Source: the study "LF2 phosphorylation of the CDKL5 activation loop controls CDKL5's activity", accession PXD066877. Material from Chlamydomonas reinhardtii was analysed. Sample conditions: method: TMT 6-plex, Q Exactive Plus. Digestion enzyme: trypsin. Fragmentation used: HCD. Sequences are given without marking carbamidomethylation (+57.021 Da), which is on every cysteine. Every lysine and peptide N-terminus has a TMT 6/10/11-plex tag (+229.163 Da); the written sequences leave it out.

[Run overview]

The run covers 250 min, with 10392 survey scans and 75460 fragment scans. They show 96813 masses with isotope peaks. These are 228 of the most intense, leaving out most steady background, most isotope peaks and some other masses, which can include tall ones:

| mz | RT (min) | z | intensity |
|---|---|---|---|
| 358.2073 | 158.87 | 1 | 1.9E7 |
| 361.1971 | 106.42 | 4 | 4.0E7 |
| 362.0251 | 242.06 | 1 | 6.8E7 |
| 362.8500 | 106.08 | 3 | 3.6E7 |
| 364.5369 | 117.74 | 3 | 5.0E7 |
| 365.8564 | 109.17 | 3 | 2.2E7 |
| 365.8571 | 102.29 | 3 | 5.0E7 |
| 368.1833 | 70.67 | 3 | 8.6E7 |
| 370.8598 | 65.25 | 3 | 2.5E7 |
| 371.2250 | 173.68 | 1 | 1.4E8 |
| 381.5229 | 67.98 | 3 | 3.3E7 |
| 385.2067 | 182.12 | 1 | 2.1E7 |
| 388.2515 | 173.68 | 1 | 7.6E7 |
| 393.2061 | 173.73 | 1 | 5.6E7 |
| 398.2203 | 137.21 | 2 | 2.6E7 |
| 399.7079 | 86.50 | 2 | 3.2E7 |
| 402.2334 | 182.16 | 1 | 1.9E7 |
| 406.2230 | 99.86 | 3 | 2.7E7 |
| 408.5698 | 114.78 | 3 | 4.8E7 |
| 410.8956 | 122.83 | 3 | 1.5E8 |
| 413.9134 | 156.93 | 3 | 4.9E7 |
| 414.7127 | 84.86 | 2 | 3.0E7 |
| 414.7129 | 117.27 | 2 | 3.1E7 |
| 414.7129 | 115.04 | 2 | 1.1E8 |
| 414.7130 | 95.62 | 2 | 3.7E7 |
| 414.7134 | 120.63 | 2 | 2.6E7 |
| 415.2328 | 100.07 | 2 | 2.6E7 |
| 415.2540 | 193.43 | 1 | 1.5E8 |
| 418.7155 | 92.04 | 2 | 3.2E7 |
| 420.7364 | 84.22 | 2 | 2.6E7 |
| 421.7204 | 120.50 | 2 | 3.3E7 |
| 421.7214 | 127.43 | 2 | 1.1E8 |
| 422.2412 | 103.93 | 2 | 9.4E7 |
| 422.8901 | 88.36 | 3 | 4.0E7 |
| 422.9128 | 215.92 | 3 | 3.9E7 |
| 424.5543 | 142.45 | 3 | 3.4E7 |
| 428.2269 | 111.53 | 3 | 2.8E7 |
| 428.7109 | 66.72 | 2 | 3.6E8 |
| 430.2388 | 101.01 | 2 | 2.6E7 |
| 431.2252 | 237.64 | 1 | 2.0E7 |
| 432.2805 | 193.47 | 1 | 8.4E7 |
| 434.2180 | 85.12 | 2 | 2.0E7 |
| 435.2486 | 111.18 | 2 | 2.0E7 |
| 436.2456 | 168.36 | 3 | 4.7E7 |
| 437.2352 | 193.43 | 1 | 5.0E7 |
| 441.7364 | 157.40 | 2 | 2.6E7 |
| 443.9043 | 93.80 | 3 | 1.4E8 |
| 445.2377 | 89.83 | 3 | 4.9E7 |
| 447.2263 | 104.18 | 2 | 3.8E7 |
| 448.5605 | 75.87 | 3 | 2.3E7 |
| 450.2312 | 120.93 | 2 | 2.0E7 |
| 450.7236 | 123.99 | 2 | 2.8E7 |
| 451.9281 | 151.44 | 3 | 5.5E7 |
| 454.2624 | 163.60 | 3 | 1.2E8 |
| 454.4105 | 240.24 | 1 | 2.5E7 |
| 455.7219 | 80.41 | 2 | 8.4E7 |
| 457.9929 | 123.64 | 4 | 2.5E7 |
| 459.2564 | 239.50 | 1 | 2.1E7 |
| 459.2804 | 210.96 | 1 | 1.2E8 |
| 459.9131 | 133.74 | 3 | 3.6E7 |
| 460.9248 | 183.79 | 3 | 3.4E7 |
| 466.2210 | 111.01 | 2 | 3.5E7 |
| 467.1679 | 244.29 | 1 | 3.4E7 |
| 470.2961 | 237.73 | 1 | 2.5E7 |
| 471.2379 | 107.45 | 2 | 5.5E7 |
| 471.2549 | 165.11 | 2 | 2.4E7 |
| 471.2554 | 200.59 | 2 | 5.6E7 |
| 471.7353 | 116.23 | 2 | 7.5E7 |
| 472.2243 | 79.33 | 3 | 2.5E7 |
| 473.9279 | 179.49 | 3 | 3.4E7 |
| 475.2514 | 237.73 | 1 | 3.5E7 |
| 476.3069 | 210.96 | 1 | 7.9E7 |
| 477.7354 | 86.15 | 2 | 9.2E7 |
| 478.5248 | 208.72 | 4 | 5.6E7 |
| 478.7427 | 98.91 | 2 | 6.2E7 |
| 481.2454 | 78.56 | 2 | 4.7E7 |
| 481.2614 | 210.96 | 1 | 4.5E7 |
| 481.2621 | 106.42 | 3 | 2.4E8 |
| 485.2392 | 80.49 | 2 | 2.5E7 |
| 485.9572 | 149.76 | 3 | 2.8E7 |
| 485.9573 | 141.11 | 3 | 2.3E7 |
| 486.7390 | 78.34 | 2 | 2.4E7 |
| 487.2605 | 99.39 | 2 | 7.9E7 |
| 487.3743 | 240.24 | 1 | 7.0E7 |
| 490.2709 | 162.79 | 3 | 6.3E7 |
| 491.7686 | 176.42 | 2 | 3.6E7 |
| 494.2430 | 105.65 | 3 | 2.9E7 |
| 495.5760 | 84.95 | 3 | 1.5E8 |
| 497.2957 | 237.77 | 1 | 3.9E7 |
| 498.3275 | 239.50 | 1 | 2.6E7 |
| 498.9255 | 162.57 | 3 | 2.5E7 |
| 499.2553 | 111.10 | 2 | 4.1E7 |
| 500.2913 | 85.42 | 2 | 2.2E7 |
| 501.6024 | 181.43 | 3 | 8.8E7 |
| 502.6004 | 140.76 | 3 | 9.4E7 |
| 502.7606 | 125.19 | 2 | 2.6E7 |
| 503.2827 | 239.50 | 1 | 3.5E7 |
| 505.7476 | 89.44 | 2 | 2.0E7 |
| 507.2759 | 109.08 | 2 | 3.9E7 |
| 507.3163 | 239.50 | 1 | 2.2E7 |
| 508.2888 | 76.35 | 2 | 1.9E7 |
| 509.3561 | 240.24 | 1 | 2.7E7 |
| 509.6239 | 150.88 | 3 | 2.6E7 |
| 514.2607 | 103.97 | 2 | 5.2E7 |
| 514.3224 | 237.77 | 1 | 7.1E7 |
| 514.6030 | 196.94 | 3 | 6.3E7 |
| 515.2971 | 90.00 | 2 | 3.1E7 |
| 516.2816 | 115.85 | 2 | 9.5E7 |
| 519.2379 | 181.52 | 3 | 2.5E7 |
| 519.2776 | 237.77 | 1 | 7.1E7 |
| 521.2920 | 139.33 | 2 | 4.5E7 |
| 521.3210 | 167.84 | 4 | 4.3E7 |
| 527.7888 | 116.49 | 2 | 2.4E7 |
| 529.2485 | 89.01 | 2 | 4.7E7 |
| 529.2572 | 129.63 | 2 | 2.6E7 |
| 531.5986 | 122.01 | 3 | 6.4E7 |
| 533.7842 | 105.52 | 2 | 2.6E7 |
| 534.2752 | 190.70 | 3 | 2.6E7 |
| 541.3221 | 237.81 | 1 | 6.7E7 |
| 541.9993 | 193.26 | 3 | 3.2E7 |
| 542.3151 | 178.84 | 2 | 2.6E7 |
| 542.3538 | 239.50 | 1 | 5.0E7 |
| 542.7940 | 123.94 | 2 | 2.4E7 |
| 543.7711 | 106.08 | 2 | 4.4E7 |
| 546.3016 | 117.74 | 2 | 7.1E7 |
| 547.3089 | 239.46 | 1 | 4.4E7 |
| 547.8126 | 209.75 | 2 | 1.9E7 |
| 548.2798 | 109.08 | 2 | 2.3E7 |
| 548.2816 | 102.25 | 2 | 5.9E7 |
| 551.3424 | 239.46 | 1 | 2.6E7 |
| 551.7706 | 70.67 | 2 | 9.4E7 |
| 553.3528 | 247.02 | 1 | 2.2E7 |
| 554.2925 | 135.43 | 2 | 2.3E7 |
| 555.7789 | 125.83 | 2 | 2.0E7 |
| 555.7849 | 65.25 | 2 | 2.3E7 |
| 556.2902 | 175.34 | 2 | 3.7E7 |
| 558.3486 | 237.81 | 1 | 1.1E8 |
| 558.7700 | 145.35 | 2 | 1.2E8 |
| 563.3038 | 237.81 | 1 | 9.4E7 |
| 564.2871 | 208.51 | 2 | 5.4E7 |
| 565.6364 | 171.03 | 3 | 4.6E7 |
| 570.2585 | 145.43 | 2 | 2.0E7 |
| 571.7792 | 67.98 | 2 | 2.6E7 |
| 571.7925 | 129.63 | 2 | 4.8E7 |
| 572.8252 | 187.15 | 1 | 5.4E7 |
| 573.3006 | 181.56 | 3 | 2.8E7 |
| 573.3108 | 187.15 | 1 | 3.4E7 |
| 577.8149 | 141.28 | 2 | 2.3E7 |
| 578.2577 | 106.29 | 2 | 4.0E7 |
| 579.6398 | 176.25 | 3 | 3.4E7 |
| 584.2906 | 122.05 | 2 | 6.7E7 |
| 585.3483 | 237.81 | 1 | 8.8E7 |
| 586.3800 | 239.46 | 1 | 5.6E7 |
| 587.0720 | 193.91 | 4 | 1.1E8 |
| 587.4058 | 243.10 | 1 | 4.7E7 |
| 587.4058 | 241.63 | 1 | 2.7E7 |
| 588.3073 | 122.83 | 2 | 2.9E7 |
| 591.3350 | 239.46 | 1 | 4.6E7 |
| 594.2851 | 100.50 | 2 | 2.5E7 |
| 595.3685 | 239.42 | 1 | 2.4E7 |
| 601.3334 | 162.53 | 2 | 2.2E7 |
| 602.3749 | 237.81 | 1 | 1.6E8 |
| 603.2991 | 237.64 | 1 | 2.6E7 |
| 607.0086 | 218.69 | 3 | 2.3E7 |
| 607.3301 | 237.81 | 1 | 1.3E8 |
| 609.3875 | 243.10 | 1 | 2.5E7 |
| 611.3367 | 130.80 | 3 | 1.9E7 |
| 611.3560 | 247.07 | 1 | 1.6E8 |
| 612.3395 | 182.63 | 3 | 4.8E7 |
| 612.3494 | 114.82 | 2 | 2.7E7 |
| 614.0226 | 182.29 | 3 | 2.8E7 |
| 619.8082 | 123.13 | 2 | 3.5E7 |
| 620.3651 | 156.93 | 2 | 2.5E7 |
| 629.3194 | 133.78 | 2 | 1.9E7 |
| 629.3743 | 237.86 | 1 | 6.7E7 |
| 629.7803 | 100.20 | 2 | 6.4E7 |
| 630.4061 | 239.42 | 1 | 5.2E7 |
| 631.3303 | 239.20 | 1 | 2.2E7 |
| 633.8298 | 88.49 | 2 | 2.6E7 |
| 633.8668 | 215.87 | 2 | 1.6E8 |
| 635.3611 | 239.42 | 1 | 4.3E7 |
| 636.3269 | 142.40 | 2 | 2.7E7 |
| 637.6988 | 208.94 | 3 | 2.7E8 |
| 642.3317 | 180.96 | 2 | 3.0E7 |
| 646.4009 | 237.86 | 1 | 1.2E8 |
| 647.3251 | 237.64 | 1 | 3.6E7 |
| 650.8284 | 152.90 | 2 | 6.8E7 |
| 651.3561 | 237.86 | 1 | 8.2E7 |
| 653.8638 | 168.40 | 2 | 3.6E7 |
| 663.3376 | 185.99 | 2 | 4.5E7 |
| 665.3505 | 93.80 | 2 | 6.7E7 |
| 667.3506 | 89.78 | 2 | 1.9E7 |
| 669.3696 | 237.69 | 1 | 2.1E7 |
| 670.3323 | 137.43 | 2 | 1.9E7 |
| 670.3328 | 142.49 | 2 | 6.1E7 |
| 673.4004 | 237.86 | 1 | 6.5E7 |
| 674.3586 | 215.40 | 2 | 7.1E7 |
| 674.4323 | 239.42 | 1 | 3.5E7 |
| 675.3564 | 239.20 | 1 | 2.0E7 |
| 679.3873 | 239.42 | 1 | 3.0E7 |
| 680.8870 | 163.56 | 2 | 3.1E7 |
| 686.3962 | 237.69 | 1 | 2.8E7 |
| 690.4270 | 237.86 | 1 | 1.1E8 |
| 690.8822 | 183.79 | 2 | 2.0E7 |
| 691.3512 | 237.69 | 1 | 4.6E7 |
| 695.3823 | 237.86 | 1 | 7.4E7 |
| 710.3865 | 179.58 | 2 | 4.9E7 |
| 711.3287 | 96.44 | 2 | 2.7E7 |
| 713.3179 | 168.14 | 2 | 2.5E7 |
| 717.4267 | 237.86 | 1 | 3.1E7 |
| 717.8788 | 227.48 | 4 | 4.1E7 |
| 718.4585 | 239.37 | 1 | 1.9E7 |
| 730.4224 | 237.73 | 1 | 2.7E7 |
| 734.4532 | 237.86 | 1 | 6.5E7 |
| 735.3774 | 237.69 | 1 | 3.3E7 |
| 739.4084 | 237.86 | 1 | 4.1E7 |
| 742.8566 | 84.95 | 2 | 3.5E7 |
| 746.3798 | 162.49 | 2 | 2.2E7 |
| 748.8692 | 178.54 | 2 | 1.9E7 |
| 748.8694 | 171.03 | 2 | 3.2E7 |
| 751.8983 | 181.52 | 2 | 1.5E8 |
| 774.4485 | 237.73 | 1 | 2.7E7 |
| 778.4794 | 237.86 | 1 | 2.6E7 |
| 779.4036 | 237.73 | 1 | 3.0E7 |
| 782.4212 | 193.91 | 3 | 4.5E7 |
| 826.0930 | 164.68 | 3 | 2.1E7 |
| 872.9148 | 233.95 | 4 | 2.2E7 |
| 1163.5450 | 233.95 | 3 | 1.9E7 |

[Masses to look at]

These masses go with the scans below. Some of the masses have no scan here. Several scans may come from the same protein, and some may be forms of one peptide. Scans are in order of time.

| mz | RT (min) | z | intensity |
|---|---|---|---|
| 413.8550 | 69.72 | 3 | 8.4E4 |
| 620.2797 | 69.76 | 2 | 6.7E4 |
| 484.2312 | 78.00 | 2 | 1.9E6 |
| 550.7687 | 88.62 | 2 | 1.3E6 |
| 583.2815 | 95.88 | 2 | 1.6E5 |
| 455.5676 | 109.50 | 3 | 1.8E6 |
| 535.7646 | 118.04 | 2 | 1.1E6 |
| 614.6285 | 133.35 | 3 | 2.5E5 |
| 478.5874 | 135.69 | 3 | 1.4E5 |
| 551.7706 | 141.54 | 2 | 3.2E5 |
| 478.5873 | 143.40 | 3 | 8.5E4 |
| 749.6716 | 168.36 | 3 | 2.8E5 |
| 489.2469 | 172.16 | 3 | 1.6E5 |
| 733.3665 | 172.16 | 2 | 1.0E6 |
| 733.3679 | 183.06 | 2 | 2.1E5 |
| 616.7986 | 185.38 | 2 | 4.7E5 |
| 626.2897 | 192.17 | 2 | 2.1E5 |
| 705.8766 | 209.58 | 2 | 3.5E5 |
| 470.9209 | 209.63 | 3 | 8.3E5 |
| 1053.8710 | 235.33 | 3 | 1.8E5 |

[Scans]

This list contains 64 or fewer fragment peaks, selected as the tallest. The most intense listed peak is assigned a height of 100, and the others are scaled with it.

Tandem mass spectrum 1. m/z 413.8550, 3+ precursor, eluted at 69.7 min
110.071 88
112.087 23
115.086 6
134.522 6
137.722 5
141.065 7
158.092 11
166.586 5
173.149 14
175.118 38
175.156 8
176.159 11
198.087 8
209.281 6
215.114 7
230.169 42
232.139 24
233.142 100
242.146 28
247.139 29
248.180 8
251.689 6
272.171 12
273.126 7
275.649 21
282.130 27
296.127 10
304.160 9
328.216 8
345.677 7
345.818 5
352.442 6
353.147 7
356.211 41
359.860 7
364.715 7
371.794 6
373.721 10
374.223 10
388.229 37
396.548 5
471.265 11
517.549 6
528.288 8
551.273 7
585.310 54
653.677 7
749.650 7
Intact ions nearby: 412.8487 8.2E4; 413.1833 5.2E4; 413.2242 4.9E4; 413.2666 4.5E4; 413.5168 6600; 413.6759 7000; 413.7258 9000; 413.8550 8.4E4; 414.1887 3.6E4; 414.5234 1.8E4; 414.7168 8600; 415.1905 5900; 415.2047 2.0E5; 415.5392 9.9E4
Marked peaks:
m/z 175.118: y1+
m/z 232.139: y2+
m/z 388.229: y4+
m/z 296.127: b3++
m/z 353.147: b5++
m/z 158.092: y1-NH3+
m/z 215.114: y2-NH3+
m/z 471.265: y5-CH4SO+
m/z 528.288: y6-CH4SO+
m/z 585.310: y7-CH4SO+
m/z 356.211: b2-H3PO4+
m/z 247.139: b3-H3PO4++
m/z 275.649: b4-H3PO4++
m/z 304.160: b5-H3PO4++
m/z 110.071: H immonium
m/z 112.087: R-NH3 immonium
m/z 230.169: cleaved tag
Proposed sequence: S[Phospho]GHGGM[Oxidation]GVGR - 95%

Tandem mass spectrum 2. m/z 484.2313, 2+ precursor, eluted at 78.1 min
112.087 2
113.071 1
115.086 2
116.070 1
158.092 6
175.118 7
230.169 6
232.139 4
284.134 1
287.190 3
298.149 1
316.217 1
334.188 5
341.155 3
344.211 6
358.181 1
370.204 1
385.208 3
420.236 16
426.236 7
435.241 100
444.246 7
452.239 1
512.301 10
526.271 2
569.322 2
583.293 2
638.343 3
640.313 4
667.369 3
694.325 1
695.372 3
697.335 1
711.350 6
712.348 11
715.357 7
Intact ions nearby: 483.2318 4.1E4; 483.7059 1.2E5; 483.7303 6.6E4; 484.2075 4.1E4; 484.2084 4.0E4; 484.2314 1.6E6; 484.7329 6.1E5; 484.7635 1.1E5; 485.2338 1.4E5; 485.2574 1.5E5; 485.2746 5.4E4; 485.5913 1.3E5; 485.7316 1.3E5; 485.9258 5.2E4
Marked peaks:
m/z 175.118: y1+
m/z 232.139: y2+
m/z 287.190: b1+
m/z 344.211: b2+
m/z 512.301: b4+
m/z 569.322: b5+
m/z 158.092: y1-NH3+
m/z 358.181: y4-H3PO4+
m/z 526.271: y6-H3PO4+
m/z 583.293: y7-H3PO4+
m/z 638.343: b6-H3PO4+
m/z 316.217: a2+
m/z 435.241: precursor-H3PO4++
m/z 112.087: R-NH3 immonium
m/z 230.169: cleaved tag
Proposed sequence: GGPAGS[Phospho]GR - 90%

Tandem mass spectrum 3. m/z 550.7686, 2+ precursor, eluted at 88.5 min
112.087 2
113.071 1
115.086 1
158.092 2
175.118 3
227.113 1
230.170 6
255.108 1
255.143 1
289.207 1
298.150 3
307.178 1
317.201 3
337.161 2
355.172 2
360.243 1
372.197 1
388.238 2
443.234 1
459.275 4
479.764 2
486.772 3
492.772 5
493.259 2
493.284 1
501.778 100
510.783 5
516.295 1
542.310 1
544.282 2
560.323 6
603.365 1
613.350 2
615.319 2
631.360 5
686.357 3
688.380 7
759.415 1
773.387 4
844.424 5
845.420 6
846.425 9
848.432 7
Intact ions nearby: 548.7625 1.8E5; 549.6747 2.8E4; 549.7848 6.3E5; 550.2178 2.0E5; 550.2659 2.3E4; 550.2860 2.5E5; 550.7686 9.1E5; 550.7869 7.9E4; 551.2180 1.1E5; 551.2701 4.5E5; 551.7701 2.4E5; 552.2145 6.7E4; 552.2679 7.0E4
Marked peaks:
m/z 175.118: y1+
m/z 317.201: b1+
m/z 388.238: b2+
m/z 459.275: b3+
m/z 560.323: b4+
m/z 631.360: b5+
m/z 688.380: b6+
m/z 759.415: b7+
m/z 158.092: y1-NH3+
m/z 372.197: y4-H3PO4+
m/z 443.234: y5-H3PO4+
m/z 544.282: y6-H3PO4+
m/z 615.319: y7-H3PO4+
m/z 686.357: y8-H3PO4+
m/z 542.310: b4-H2O+
m/z 613.350: b5-H2O+
m/z 289.207: a1+
m/z 360.243: a2+
m/z 603.365: a5+
m/z 501.778: precursor-H3PO4++
m/z 112.087: R-NH3 immonium
m/z 230.170: cleaved tag
Proposed sequence: SAATAGAS[Phospho]R - 99%

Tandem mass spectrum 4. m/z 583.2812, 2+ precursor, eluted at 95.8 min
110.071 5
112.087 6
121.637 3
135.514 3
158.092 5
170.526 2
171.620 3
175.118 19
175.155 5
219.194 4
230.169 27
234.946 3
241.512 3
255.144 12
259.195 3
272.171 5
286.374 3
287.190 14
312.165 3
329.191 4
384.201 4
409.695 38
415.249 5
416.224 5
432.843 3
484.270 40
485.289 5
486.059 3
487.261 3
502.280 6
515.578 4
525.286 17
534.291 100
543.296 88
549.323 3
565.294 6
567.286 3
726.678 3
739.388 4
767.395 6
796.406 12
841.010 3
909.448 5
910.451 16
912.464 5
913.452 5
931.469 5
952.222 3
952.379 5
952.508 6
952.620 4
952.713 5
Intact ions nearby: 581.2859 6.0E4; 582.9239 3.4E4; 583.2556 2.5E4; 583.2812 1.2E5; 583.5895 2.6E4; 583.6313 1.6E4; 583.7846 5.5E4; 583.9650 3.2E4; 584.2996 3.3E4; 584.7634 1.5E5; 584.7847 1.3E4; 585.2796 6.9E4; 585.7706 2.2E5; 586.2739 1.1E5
Marked peaks:
m/z 175.118: y1+
m/z 272.171: y2+
m/z 329.191: y3+
m/z 416.224: y4+
m/z 487.261: y5+
m/z 287.190: b1+
m/z 415.249: b2+
m/z 158.092: y1-NH3+
m/z 255.144: y2-NH3+
m/z 312.165: y3-NH3+
m/z 567.286: y6-NH3+
m/z 484.270: b3-H3PO4+
m/z 739.388: b6-H3PO4+
m/z 796.406: b7-H3PO4+
m/z 259.195: a1+
m/z 534.291: precursor-H3PO4++
m/z 112.087: R-NH3 immonium
m/z 230.169: cleaved tag
Proposed sequence: GQS[Phospho]PASGPR - 99%

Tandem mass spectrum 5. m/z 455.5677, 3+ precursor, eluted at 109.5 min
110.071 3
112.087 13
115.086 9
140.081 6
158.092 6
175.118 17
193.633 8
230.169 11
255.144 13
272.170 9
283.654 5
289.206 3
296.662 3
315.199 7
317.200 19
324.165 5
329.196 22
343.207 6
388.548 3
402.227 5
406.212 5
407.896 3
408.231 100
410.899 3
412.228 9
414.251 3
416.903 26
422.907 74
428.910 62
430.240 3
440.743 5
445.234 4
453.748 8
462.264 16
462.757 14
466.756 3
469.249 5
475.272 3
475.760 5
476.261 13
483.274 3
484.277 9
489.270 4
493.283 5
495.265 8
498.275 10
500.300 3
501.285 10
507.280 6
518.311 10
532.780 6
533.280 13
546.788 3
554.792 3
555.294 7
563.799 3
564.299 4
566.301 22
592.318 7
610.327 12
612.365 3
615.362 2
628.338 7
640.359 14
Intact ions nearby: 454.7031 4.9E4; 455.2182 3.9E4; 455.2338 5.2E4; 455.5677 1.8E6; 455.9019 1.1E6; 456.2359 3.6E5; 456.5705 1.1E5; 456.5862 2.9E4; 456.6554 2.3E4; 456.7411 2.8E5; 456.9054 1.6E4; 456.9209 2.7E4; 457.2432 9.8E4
Marked peaks:
m/z 175.118: y1+
m/z 272.170: y2+
m/z 343.207: y3+
m/z 317.200: b1+
m/z 414.251: b2+
m/z 501.285: b3+
m/z 329.196: b4++
m/z 158.092: y1-NH3+
m/z 255.144: y2-NH3+
m/z 412.228: y4-H3PO4+
m/z 610.327: y6-H3PO4+
m/z 475.760: y9-H3PO4++
m/z 483.274: b3-H2O+
m/z 640.359: b4-NH3+
m/z 462.757: b7-H3PO4++
m/z 498.275: b8-H3PO4++
m/z 289.206: a1+
m/z 422.907: precursor-H3PO4+++
m/z 112.087: R-NH3 immonium
m/z 230.169: cleaved tag
Proposed sequence: SPSRPTS[Phospho]APR - 60%; SPSRPT[Phospho]SAPR - 35%
The peaks do not settle the modification site.

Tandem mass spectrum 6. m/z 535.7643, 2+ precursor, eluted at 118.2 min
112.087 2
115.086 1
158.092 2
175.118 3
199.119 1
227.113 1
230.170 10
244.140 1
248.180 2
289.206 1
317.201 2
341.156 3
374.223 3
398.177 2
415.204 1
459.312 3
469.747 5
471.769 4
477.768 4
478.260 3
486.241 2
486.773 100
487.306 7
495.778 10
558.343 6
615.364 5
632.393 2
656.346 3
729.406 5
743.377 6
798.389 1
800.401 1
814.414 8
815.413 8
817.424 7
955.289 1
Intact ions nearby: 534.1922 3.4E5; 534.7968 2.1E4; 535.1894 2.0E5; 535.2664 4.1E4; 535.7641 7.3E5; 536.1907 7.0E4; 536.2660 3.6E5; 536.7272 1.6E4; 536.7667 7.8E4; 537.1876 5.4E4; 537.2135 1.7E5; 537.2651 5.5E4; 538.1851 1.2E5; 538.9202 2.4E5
Marked peaks:
m/z 175.118: y1+
m/z 317.201: b1+
m/z 374.223: b2+
m/z 487.306: b3+
m/z 558.343: b4+
m/z 615.364: b5+
m/z 729.406: b6+
m/z 158.092: y1-NH3+
m/z 244.140: y2-H3PO4+
m/z 415.204: y4-H3PO4+
m/z 486.241: y5-H3PO4+
m/z 656.346: y7-H3PO4+
m/z 289.206: a1+
m/z 459.312: a3+
m/z 486.773: precursor-H3PO4++
m/z 112.087: R-NH3 immonium
m/z 230.170: cleaved tag
Proposed sequence: SGLAGNS[Phospho]R - 95%

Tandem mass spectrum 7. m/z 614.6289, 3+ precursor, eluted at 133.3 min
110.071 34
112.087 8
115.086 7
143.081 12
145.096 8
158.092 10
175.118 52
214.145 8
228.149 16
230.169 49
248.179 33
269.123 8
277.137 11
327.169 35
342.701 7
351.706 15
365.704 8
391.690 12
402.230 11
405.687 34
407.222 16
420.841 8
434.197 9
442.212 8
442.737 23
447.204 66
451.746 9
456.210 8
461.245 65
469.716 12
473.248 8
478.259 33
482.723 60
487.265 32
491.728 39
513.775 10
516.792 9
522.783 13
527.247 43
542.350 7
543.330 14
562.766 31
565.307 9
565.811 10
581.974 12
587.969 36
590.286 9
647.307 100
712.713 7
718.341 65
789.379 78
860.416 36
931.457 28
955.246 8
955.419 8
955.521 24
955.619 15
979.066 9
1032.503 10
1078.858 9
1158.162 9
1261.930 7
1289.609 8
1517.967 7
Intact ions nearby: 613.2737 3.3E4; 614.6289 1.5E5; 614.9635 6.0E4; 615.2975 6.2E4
Marked peaks:
m/z 175.118: y1+
m/z 461.245: y5+
m/z 590.286: y6+
m/z 647.307: y7+
m/z 718.341: y8+
m/z 789.379: y9+
m/z 860.416: y10+
m/z 931.457: y11+
m/z 1032.503: y12+
m/z 1289.609: y15+
m/z 277.137: b2++
m/z 405.687: b5++
m/z 456.210: b6++
m/z 491.728: b7++
m/z 527.247: b8++
m/z 562.766: b9++
m/z 158.092: y1-NH3+
m/z 228.149: b2-H3PO4++
m/z 407.222: b6-H3PO4++
m/z 447.204: b6-H2O++
m/z 442.737: b7-H3PO4++
m/z 482.723: b7-H2O++
m/z 478.259: b8-H3PO4++
m/z 513.775: b9-H3PO4++
m/z 115.086: AA-CO internal
m/z 143.081: AA internal
m/z 112.087: R-NH3 immonium
m/z 230.169: cleaved tag
Proposed sequence: RS[Phospho]GAETAAAAGEGGTAR - 98%

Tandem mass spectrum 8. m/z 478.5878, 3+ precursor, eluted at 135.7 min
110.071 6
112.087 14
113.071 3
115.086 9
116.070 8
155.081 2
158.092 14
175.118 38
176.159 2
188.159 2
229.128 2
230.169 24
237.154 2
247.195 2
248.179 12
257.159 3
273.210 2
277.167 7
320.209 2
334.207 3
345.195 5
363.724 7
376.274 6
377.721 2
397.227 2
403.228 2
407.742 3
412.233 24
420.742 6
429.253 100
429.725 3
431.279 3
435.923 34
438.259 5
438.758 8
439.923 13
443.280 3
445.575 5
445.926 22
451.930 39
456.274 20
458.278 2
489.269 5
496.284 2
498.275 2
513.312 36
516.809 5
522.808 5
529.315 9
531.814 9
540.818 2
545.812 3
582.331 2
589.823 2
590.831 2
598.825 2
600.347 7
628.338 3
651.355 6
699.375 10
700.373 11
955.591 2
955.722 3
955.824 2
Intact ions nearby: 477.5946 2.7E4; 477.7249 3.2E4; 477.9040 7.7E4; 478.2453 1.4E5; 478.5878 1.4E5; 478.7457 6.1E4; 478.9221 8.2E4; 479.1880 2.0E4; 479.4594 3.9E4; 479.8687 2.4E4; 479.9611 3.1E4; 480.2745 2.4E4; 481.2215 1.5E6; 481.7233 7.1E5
Marked peaks:
m/z 175.118: y1+
m/z 513.312: y5+
m/z 257.159: y5++
m/z 237.154: b2++
m/z 334.207: b4++
m/z 377.721: b5++
m/z 158.092: y1-NH3+
m/z 229.128: y2-NH3+
m/z 496.284: y5-NH3+
m/z 582.331: y6-H3PO4+
m/z 456.274: b2-NH3+
m/z 277.167: b3-NH3++
m/z 412.233: b6-H3PO4++
m/z 489.269: b8-H3PO4++
m/z 545.812: b9-H3PO4++
m/z 445.926: precursor-H3PO4+++
m/z 112.087: R-NH3 immonium
m/z 230.169: cleaved tag
Proposed sequence: SRPPSS[Phospho]PGIAR - 70%; SRPPS[Phospho]SPGIAR - 25%
The peaks do not settle the modification site.

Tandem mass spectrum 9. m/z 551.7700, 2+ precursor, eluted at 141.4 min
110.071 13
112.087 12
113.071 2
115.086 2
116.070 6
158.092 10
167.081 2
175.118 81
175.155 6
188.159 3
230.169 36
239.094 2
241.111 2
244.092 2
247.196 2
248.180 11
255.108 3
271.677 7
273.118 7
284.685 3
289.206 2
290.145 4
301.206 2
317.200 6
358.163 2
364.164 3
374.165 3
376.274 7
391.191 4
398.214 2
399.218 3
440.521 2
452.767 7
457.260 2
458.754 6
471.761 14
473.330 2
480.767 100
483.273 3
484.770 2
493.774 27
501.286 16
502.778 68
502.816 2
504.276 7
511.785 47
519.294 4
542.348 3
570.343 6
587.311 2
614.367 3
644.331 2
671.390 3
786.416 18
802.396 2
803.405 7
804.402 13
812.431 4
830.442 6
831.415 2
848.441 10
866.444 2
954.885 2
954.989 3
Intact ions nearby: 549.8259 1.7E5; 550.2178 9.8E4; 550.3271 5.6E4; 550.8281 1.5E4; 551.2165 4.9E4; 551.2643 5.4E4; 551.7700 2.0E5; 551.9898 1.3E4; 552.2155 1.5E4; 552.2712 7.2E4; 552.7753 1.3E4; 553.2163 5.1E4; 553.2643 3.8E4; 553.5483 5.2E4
Marked peaks:
m/z 175.118: y1+
m/z 290.145: y2+
m/z 391.191: y3+
m/z 504.276: y4+
m/z 317.200: b1+
m/z 158.092: y1-NH3+
m/z 273.118: y2-NH3+
m/z 374.165: y3-NH3+
m/z 587.311: y5-H3PO4+
m/z 501.286: b3-H3PO4+
m/z 614.367: b4-H3PO4+
m/z 830.442: b6-H3PO4+
m/z 289.206: a1+
m/z 502.778: precursor-H3PO4++
m/z 112.087: R-NH3 immonium
m/z 230.169: cleaved tag
Proposed sequence: STT[Phospho]LTDR - 75%; ST[Phospho]TLTDR - 25%
The peaks do not settle the modification site.

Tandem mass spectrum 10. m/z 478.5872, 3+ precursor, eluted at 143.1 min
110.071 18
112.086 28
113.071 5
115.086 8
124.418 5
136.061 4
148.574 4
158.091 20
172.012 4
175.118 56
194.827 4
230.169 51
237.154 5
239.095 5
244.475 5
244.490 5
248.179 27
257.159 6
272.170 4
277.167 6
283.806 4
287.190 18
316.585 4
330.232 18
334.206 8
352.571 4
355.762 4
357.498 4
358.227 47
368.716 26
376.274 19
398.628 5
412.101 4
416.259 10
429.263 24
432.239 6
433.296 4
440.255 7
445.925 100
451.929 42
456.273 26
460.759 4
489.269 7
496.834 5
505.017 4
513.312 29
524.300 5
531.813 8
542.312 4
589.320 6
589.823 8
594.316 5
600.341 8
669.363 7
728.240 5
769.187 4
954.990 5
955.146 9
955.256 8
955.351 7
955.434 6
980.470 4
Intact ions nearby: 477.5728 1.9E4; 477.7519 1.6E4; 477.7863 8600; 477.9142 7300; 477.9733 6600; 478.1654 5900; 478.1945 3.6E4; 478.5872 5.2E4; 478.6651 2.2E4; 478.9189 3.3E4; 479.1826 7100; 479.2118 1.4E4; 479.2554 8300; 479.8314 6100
Marked peaks:
m/z 175.118: y1+
m/z 416.259: y4+
m/z 513.312: y5+
m/z 257.159: y5++
m/z 600.341: y6+
m/z 237.154: b2++
m/z 334.206: b4++
m/z 158.091: y1-NH3+
m/z 669.363: y7-H3PO4+
m/z 432.239: y9-H3PO4++
m/z 456.273: b2-NH3+
m/z 277.167: b3-NH3++
m/z 368.716: b5-H3PO4++
m/z 460.759: b7-H3PO4++
m/z 489.269: b8-H3PO4++
m/z 445.925: precursor-H3PO4+++
m/z 112.086: R-NH3 immonium
m/z 230.169: cleaved tag
Proposed sequence: SRPPS[Phospho]SPGIAR - 98%

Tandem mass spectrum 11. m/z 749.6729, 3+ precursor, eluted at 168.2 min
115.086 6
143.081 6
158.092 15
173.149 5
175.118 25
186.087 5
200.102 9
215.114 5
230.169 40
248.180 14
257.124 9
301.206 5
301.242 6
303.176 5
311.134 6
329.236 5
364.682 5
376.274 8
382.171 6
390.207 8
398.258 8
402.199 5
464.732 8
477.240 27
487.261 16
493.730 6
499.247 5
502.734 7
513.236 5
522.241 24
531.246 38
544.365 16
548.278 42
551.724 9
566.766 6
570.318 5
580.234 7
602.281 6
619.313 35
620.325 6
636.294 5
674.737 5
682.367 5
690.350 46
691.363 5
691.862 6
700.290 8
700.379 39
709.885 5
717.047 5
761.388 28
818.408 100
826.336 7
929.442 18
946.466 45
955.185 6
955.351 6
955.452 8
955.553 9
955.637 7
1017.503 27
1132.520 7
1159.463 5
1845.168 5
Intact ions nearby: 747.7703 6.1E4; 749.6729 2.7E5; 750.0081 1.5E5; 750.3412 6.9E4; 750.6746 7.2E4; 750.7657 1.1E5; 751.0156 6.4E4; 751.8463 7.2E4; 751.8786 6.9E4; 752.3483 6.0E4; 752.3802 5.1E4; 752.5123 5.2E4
Marked peaks:
m/z 175.118: y1+
m/z 303.176: y3+
m/z 390.207: y4+
m/z 477.240: y5+
m/z 548.278: y6+
m/z 619.313: y7+
m/z 690.350: y8+
m/z 761.388: y9+
m/z 818.408: y10+
m/z 946.466: y11+
m/z 1017.503: y12+
m/z 329.236: b1+
m/z 700.290: b4+
m/z 1159.463: b11+
m/z 158.092: y1-NH3+
m/z 215.114: y2-NH3+
m/z 531.246: y6-NH3+
m/z 602.281: y7-NH3+
m/z 929.442: y11-NH3+
m/z 464.732: y11-H2O++
m/z 398.258: b2-H3PO4+
m/z 636.294: b4-CH4SO+
m/z 826.336: b6-H2O+
m/z 1132.520: b12-H3PO4+
m/z 301.242: a1+
m/z 115.086: AA-CO internal
m/z 143.081: AA internal
m/z 186.087: QG internal
m/z 200.102: AQ internal
m/z 257.124: AQG internal
m/z 230.169: cleaved tag
Proposed sequence: VS[Phospho]GM[Oxidation]GSGSGGGAAQGAAAASSAGR - 85%; VSGM[Oxidation]GS[Phospho]GSGGGAAQGAAAASSAGR - 10%
The peaks do not settle the modification site.

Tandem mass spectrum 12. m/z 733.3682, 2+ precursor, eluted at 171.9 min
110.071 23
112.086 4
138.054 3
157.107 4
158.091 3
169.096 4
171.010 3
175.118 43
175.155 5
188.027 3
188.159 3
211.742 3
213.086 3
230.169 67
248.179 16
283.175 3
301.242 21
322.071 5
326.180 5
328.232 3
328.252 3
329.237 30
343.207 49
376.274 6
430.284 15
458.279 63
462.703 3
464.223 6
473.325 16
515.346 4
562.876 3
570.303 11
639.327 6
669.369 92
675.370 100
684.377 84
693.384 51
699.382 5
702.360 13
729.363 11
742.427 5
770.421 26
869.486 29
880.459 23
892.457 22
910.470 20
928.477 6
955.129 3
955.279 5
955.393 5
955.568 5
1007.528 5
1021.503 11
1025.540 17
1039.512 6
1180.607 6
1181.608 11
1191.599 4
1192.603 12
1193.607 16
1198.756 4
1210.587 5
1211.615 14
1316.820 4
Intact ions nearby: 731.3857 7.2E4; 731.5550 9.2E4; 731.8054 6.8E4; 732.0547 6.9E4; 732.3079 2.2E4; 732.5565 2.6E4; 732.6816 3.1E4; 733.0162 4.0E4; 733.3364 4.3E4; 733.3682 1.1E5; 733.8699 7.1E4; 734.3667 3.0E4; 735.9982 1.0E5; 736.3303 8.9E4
Marked peaks:
m/z 175.118: y1+
m/z 343.207: y3+
m/z 329.237: b1+
m/z 458.279: b2+
m/z 699.382: b5+
m/z 770.421: b6+
m/z 869.486: b7+
m/z 157.107: y1-H2O+
m/z 158.091: y1-NH3+
m/z 326.180: y3-NH3+
m/z 669.369: y7-H3PO4+
m/z 910.470: y10-H3PO4+
m/z 1039.512: y11-H3PO4+
m/z 1025.540: b9-H3PO4+
m/z 301.242: a1+
m/z 430.284: a2+
m/z 742.427: a6+
m/z 684.377: precursor-H3PO4++
m/z 169.096: PA internal
m/z 112.086: R-NH3 immonium
m/z 230.169: cleaved tag
Proposed sequence: VEPGSAVSS[Phospho]PAR - 95%; VEPGSAVS[Phospho]SPAR - 5%
The peaks do not settle the modification site.

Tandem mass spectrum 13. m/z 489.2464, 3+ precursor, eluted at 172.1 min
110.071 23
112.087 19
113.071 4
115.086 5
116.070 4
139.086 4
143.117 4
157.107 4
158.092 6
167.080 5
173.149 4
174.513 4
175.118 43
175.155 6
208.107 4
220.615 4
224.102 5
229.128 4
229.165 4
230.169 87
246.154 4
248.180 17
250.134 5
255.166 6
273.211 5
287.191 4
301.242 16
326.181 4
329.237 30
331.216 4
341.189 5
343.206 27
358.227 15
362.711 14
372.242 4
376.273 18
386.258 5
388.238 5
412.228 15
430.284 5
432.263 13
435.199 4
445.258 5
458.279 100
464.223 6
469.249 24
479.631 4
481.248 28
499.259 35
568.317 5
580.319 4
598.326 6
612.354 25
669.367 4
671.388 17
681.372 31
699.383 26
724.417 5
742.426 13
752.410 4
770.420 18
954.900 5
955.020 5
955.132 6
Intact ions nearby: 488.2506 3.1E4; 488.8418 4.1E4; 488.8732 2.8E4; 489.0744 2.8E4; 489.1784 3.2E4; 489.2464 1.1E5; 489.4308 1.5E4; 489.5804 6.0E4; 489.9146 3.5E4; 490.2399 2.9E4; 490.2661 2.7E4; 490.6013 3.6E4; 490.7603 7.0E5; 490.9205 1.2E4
The same neutral mass as scan 12, at another charge and at about the same time. Shared peaks include scan 12's b1+, b2+, b5+, b6+, y1+ and y3+.
Marked peaks:
m/z 175.118: y1+
m/z 246.154: y2+
m/z 343.206: y3+
m/z 329.237: b1+
m/z 458.279: b2+
m/z 612.354: b4+
m/z 699.383: b5+
m/z 770.420: b6+
m/z 157.107: y1-H2O+
m/z 158.092: y1-NH3+
m/z 229.128: y2-NH3+
m/z 326.181: y3-NH3+
m/z 412.228: y4-H3PO4+
m/z 499.259: y5-H3PO4+
m/z 250.134: y5-H3PO4++
m/z 598.326: y6-H3PO4+
m/z 669.367: y7-H3PO4+
m/z 681.372: b5-H2O+
m/z 752.410: b6-H2O+
m/z 301.242: a1+
m/z 430.284: a2+
m/z 671.388: a5+
m/z 742.426: a6+
m/z 112.087: R-NH3 immonium
m/z 230.169: cleaved tag
Proposed sequence: VEPGSAVSS[Phospho]PAR - 98%

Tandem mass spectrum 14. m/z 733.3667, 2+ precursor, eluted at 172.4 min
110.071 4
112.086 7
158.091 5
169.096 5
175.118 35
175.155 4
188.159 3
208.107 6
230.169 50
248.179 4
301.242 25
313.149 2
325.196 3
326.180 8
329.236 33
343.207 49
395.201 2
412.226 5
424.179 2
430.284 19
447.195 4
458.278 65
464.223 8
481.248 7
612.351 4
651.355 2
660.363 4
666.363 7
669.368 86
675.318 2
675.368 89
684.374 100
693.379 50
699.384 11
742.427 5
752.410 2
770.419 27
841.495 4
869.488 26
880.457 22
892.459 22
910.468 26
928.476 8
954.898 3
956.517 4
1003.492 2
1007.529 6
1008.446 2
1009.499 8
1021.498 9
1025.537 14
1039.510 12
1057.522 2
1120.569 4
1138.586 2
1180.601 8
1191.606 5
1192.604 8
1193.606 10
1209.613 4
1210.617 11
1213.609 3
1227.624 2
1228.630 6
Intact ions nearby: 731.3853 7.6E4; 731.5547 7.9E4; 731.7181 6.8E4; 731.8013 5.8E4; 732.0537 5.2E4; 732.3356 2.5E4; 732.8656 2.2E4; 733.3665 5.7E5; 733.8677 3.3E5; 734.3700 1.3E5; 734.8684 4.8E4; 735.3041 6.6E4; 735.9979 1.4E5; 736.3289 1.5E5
The same neutral mass as scan 13, at another charge and at about the same time. The peaks in common include scan 13's b1+, b2+, b4+, b5+, b6+, y1+ and y3+.
Marked peaks:
m/z 175.118: y1+
m/z 343.207: y3+
m/z 1008.446: y10+
m/z 329.236: b1+
m/z 458.278: b2+
m/z 612.351: b4+
m/z 699.384: b5+
m/z 770.419: b6+
m/z 869.488: b7+
m/z 956.517: b8+
m/z 158.091: y1-NH3+
m/z 325.196: y3-H2O+
m/z 326.180: y3-NH3+
m/z 412.226: y4-H3PO4+
m/z 669.368: y7-H3PO4+
m/z 447.195: y9-H2O++
m/z 910.468: y10-H3PO4+
m/z 1039.510: y11-H3PO4+
m/z 752.410: b6-H2O+
m/z 1025.537: b9-H3PO4+
m/z 301.242: a1+
m/z 430.284: a2+
m/z 742.427: a6+
m/z 841.495: a7+
m/z 684.374: precursor-H3PO4++
m/z 169.096: PA internal
m/z 313.149: PGSA internal
m/z 112.086: R-NH3 immonium
m/z 230.169: cleaved tag
Proposed sequence: VEPGSAVSS[Phospho]PAR - 99%

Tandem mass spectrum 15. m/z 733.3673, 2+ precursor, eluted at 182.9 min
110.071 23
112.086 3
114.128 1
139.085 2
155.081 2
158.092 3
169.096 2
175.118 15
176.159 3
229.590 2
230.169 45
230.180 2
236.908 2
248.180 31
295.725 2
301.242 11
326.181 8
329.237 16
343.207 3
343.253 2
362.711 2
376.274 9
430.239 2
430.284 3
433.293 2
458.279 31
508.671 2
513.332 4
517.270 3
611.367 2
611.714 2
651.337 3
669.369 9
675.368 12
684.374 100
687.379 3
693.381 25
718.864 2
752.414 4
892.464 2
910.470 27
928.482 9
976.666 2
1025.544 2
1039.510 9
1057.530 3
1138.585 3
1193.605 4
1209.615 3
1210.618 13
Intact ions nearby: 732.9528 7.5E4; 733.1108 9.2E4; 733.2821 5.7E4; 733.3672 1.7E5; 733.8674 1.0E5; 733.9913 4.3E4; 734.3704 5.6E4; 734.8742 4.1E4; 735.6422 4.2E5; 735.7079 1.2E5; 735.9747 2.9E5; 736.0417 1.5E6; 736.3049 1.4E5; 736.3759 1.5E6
The same precursor as scan 14, but 10 min later. A modification may sit on another residue here, which would move the fragments between the two sites. Shared peaks include scan 14's b1+, b2+, y1+ and y3+.
Marked peaks:
m/z 175.118: y1+
m/z 343.207: y3+
m/z 430.239: y4+
m/z 517.270: y5+
m/z 687.379: y7+
m/z 329.237: b1+
m/z 458.279: b2+
m/z 158.092: y1-NH3+
m/z 326.181: y3-NH3+
m/z 669.369: y7-H2O+
m/z 910.470: y10-H3PO4+
m/z 1039.510: y11-H3PO4+
m/z 752.414: b6-H3PO4+
m/z 1025.544: b9-H3PO4+
m/z 301.242: a1+
m/z 430.284: a2+
m/z 684.374: precursor-H3PO4++
m/z 155.081: PG internal
m/z 169.096: PA internal
m/z 112.086: R-NH3 immonium
m/z 230.169: cleaved tag
Proposed sequence: VEPGS[Phospho]AVSSPAR - 98%

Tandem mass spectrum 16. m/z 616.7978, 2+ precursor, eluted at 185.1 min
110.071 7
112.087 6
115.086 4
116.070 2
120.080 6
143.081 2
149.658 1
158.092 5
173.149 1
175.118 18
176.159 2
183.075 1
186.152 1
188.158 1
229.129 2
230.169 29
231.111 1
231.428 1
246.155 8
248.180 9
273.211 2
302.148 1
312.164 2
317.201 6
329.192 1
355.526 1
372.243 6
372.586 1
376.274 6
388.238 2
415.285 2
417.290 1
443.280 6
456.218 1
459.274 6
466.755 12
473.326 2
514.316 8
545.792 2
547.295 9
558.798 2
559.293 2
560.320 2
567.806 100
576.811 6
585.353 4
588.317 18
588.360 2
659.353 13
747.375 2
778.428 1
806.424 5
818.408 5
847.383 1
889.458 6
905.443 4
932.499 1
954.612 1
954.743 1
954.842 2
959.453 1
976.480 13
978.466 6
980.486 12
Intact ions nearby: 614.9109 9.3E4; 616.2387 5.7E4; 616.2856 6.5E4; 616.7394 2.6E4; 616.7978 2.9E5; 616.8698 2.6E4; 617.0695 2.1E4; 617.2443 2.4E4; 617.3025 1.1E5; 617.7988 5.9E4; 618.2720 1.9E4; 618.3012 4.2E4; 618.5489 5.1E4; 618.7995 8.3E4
Marked peaks:
m/z 175.118: y1+
m/z 246.155: y2+
m/z 317.201: b1+
m/z 388.238: b2+
m/z 459.274: b3+
m/z 588.317: b4+
m/z 659.353: b5+
m/z 806.424: b6+
m/z 158.092: y1-NH3+
m/z 229.129: y2-NH3+
m/z 329.192: y3-H3PO4+
m/z 547.295: y5-H3PO4+
m/z 747.375: y7-H3PO4+
m/z 818.408: y8-H3PO4+
m/z 889.458: b7-H3PO4+
m/z 560.320: a4+
m/z 778.428: a6+
m/z 567.806: precursor-H3PO4++
m/z 115.086: AA-CO internal
m/z 143.081: AA internal
m/z 112.087: R-NH3 immonium
m/z 120.080: F immonium
m/z 230.169: cleaved tag
Proposed sequence: SAAEAFT[Phospho]AR - 99%

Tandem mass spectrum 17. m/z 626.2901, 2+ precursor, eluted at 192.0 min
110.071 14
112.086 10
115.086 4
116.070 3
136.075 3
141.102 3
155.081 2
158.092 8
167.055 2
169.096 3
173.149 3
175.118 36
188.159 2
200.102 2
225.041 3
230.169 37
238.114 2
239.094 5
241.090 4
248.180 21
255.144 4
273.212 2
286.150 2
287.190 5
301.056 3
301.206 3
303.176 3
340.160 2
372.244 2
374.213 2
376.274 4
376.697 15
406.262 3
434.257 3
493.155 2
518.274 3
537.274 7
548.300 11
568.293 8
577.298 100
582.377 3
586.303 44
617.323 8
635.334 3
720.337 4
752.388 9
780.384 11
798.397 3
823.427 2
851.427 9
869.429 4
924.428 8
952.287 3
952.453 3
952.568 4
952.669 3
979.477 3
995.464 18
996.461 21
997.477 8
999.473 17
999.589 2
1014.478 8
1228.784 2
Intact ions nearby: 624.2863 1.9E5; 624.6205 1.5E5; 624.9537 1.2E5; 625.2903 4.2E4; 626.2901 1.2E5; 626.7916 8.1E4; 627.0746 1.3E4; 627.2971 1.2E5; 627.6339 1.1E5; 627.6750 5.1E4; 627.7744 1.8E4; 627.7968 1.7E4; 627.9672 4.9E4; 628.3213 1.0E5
Marked peaks:
m/z 175.118: y1+
m/z 303.176: y2+
m/z 374.213: y3+
m/z 537.274: y4+
m/z 287.190: b1+
m/z 434.257: b2+
m/z 548.300: b3+
m/z 158.092: y1-NH3+
m/z 286.150: y2-NH3+
m/z 720.337: y6-H3PO4+
m/z 617.323: b4-H3PO4+
m/z 780.384: b5-H3PO4+
m/z 851.427: b6-H3PO4+
m/z 979.477: b7-H3PO4+
m/z 406.262: a2+
m/z 577.298: precursor-H3PO4++
m/z 112.086: R-NH3 immonium
m/z 136.075: Y immonium
m/z 230.169: cleaved tag
Proposed sequence: GFNS[Phospho]YAQR - 99%

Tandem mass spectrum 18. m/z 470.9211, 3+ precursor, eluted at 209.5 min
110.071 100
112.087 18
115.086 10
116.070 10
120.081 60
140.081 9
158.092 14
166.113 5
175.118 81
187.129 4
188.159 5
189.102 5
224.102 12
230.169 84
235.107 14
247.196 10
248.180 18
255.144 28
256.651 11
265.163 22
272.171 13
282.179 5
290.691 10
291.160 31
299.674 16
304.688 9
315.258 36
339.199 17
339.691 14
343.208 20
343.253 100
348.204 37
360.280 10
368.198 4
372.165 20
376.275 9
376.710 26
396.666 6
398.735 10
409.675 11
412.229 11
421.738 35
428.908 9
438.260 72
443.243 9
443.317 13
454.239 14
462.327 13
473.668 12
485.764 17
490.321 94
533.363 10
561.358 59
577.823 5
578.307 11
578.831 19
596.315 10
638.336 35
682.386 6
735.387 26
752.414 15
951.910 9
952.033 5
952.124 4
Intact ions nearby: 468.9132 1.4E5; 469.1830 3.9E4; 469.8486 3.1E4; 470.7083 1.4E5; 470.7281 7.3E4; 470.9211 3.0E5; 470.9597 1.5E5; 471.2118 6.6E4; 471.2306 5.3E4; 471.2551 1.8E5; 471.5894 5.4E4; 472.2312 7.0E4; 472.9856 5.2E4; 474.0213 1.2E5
Marked peaks:
m/z 175.118: y1+
m/z 166.113: y2++
m/z 265.163: y4++
m/z 343.253: b1+
m/z 490.321: b2+
m/z 561.358: b3+
m/z 158.092: y1-NH3+
m/z 256.651: y4-NH3++
m/z 299.674: y5-H3PO4++
m/z 752.414: y7-H3PO4+
m/z 376.710: y7-H3PO4++
m/z 412.229: y8-H3PO4++
m/z 485.764: y9-H3PO4++
m/z 315.258: a1+
m/z 462.327: a2+
m/z 533.363: a3+
m/z 438.260: precursor-H3PO4+++
m/z 112.087: R-NH3 immonium
m/z 120.081: F immonium
m/z 230.169: cleaved tag
Proposed sequence: LFAPGS[Phospho]PTRR - 85%

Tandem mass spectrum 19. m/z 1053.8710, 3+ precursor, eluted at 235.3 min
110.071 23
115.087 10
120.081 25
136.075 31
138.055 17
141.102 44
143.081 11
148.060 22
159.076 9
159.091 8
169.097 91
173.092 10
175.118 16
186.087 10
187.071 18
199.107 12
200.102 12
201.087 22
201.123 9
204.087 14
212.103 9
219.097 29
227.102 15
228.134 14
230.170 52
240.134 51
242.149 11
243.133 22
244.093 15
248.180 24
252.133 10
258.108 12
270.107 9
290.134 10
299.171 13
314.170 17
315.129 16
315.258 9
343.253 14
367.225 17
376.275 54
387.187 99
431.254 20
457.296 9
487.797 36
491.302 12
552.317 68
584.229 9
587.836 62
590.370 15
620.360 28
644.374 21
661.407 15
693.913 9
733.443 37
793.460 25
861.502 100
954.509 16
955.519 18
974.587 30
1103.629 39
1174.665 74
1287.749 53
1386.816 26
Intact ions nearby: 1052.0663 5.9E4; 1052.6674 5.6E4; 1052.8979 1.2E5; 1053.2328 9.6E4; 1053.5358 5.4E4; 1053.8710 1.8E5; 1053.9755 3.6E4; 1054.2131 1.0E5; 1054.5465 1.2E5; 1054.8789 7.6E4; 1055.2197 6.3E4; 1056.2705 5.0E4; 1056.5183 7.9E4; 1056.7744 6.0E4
Marked peaks:
m/z 148.060: y1+
m/z 219.097: y2+
m/z 290.134: y3+
m/z 387.187: y4+
m/z 343.253: b1+
m/z 457.296: b2+
m/z 620.360: b3+
m/z 733.443: b4+
m/z 861.502: b5+
m/z 974.587: b6+
m/z 1103.629: b7+
m/z 1174.665: b8+
m/z 1287.749: b9+
m/z 1386.816: b10+
m/z 201.087: y2-H2O+
m/z 315.258: a1+
m/z 186.087: GGA internal
m/z 240.134: PAA internal
m/z 244.093: GEG internal
m/z 258.108: AAD internal
m/z 299.171: VQA internal
m/z 314.170: LEA internal
m/z 315.129: ADQ internal
m/z 136.075: Y immonium
m/z 230.170: cleaved tag
Proposed sequence: INYLQLEALVQAVTAADQTGEGGAEPAAE via the M+1 peak - 75%; INYLQLEALVQAVTAADQ[Deamidated]TGEGGAEPAAE - 20%
The 1 Da shift has two readings: isotope or deamidation.

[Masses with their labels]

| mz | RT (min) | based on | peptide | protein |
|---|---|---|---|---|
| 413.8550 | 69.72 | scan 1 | S[Phospho]GHGGM[Oxidation]GVGR | Dynein heavy chain (A0A2K3E6A9) |
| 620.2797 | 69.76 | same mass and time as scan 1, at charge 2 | S[Phospho]GHGGM[Oxidation]GVGR | Dynein heavy chain (A0A2K3E6A9) |
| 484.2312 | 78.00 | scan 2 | GGPAGS[Phospho]GR | Dynein heavy chain (A0A2K3E6A9) |
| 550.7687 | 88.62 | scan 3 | SAATAGAS[Phospho]R | Dynein heavy chain (A0A2K3E6A9) |
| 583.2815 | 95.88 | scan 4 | GQS[Phospho]PASGPR | Dynein heavy chain (A0A2K3E6A9) |
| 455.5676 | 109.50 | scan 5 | SPSRPTS[Phospho]APR (site uncertain) | Protein kinase domain-containing protein (A0A2K3E7Q9) |
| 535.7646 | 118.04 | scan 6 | SGLAGNS[Phospho]R | Dynein heavy chain (A0A2K3E6A9) |
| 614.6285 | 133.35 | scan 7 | RS[Phospho]GAETAAAAGEGGTAR | Protein kinase domain-containing protein (A0A2K3E7Q9) |
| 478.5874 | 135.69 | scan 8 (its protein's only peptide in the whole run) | SRPPSS[Phospho]PGIAR (site uncertain) | C2 domain-containing protein (A0A2K3E082) (rests on one peptide) |
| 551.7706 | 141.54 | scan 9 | STT[Phospho]LTDR (site uncertain) | Dynein heavy chain (A0A2K3E6A9) |
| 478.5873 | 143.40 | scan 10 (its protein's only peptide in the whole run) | SRPPS[Phospho]SPGIAR | C2 domain-containing protein (A0A2K3E082) (rests on one peptide) |
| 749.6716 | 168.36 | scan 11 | VS[Phospho]GM[Oxidation]GSGSGGGAAQGAAAASSAGR (site uncertain) | Dynein heavy chain (A0A2K3E6A9) |
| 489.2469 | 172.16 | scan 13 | VEPGSAVSS[Phospho]PAR | Dynein heavy chain (A0A2K3E6A9) |
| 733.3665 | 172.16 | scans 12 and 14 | VEPGSAVSS[Phospho]PAR | Dynein heavy chain (A0A2K3E6A9) |
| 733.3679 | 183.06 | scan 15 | VEPGS[Phospho]AVSSPAR | Dynein heavy chain (A0A2K3E6A9) |
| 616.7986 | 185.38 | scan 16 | SAAEAFT[Phospho]AR | Protein kinase domain-containing protein (A0A2K3E7Q9) |
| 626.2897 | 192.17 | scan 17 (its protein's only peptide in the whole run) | GFNS[Phospho]YAQR | pyridoxal 5'-phosphate synthase (glutamine hydrolyzing) (A0A2K3CWZ6) (rests on one peptide) |
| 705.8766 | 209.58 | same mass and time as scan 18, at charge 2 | LFAPGS[Phospho]PTRR | Dynein heavy chain (A0A2K3E6A9) |
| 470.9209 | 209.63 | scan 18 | LFAPGS[Phospho]PTRR | Dynein heavy chain (A0A2K3E6A9) |
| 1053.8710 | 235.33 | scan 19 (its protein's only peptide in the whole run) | INYLQLEALVQAVTAADQTGEGGAEPAAE via the M+1 peak (uncertain) | Uncharacterized protein (A0A2K3DZF0) (rests on one peptide) |

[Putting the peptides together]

- Scans 1, 2, 3, 4, 6, 9, 11, 12, 13, 14, 15 and 18: 9 peptides of Dynein heavy chain (CHLRE_01g021950v5, A0A2K3E6A9). These scans cover residues 2327-2335, 2503-2526, 2675-2686, 3761-3768, 4212-4229, 4242-4250, 4460-4466 and 5364-5373 of its 7388 residues.
- Scans 5, 7 and 16: 3 peptides of Protein kinase domain-containing protein (CHLRE_01g046052v5, A0A2K3E7Q9). These scans cover residues 581-597, 1661-1669 and 1807-1816 of its 1941 residues.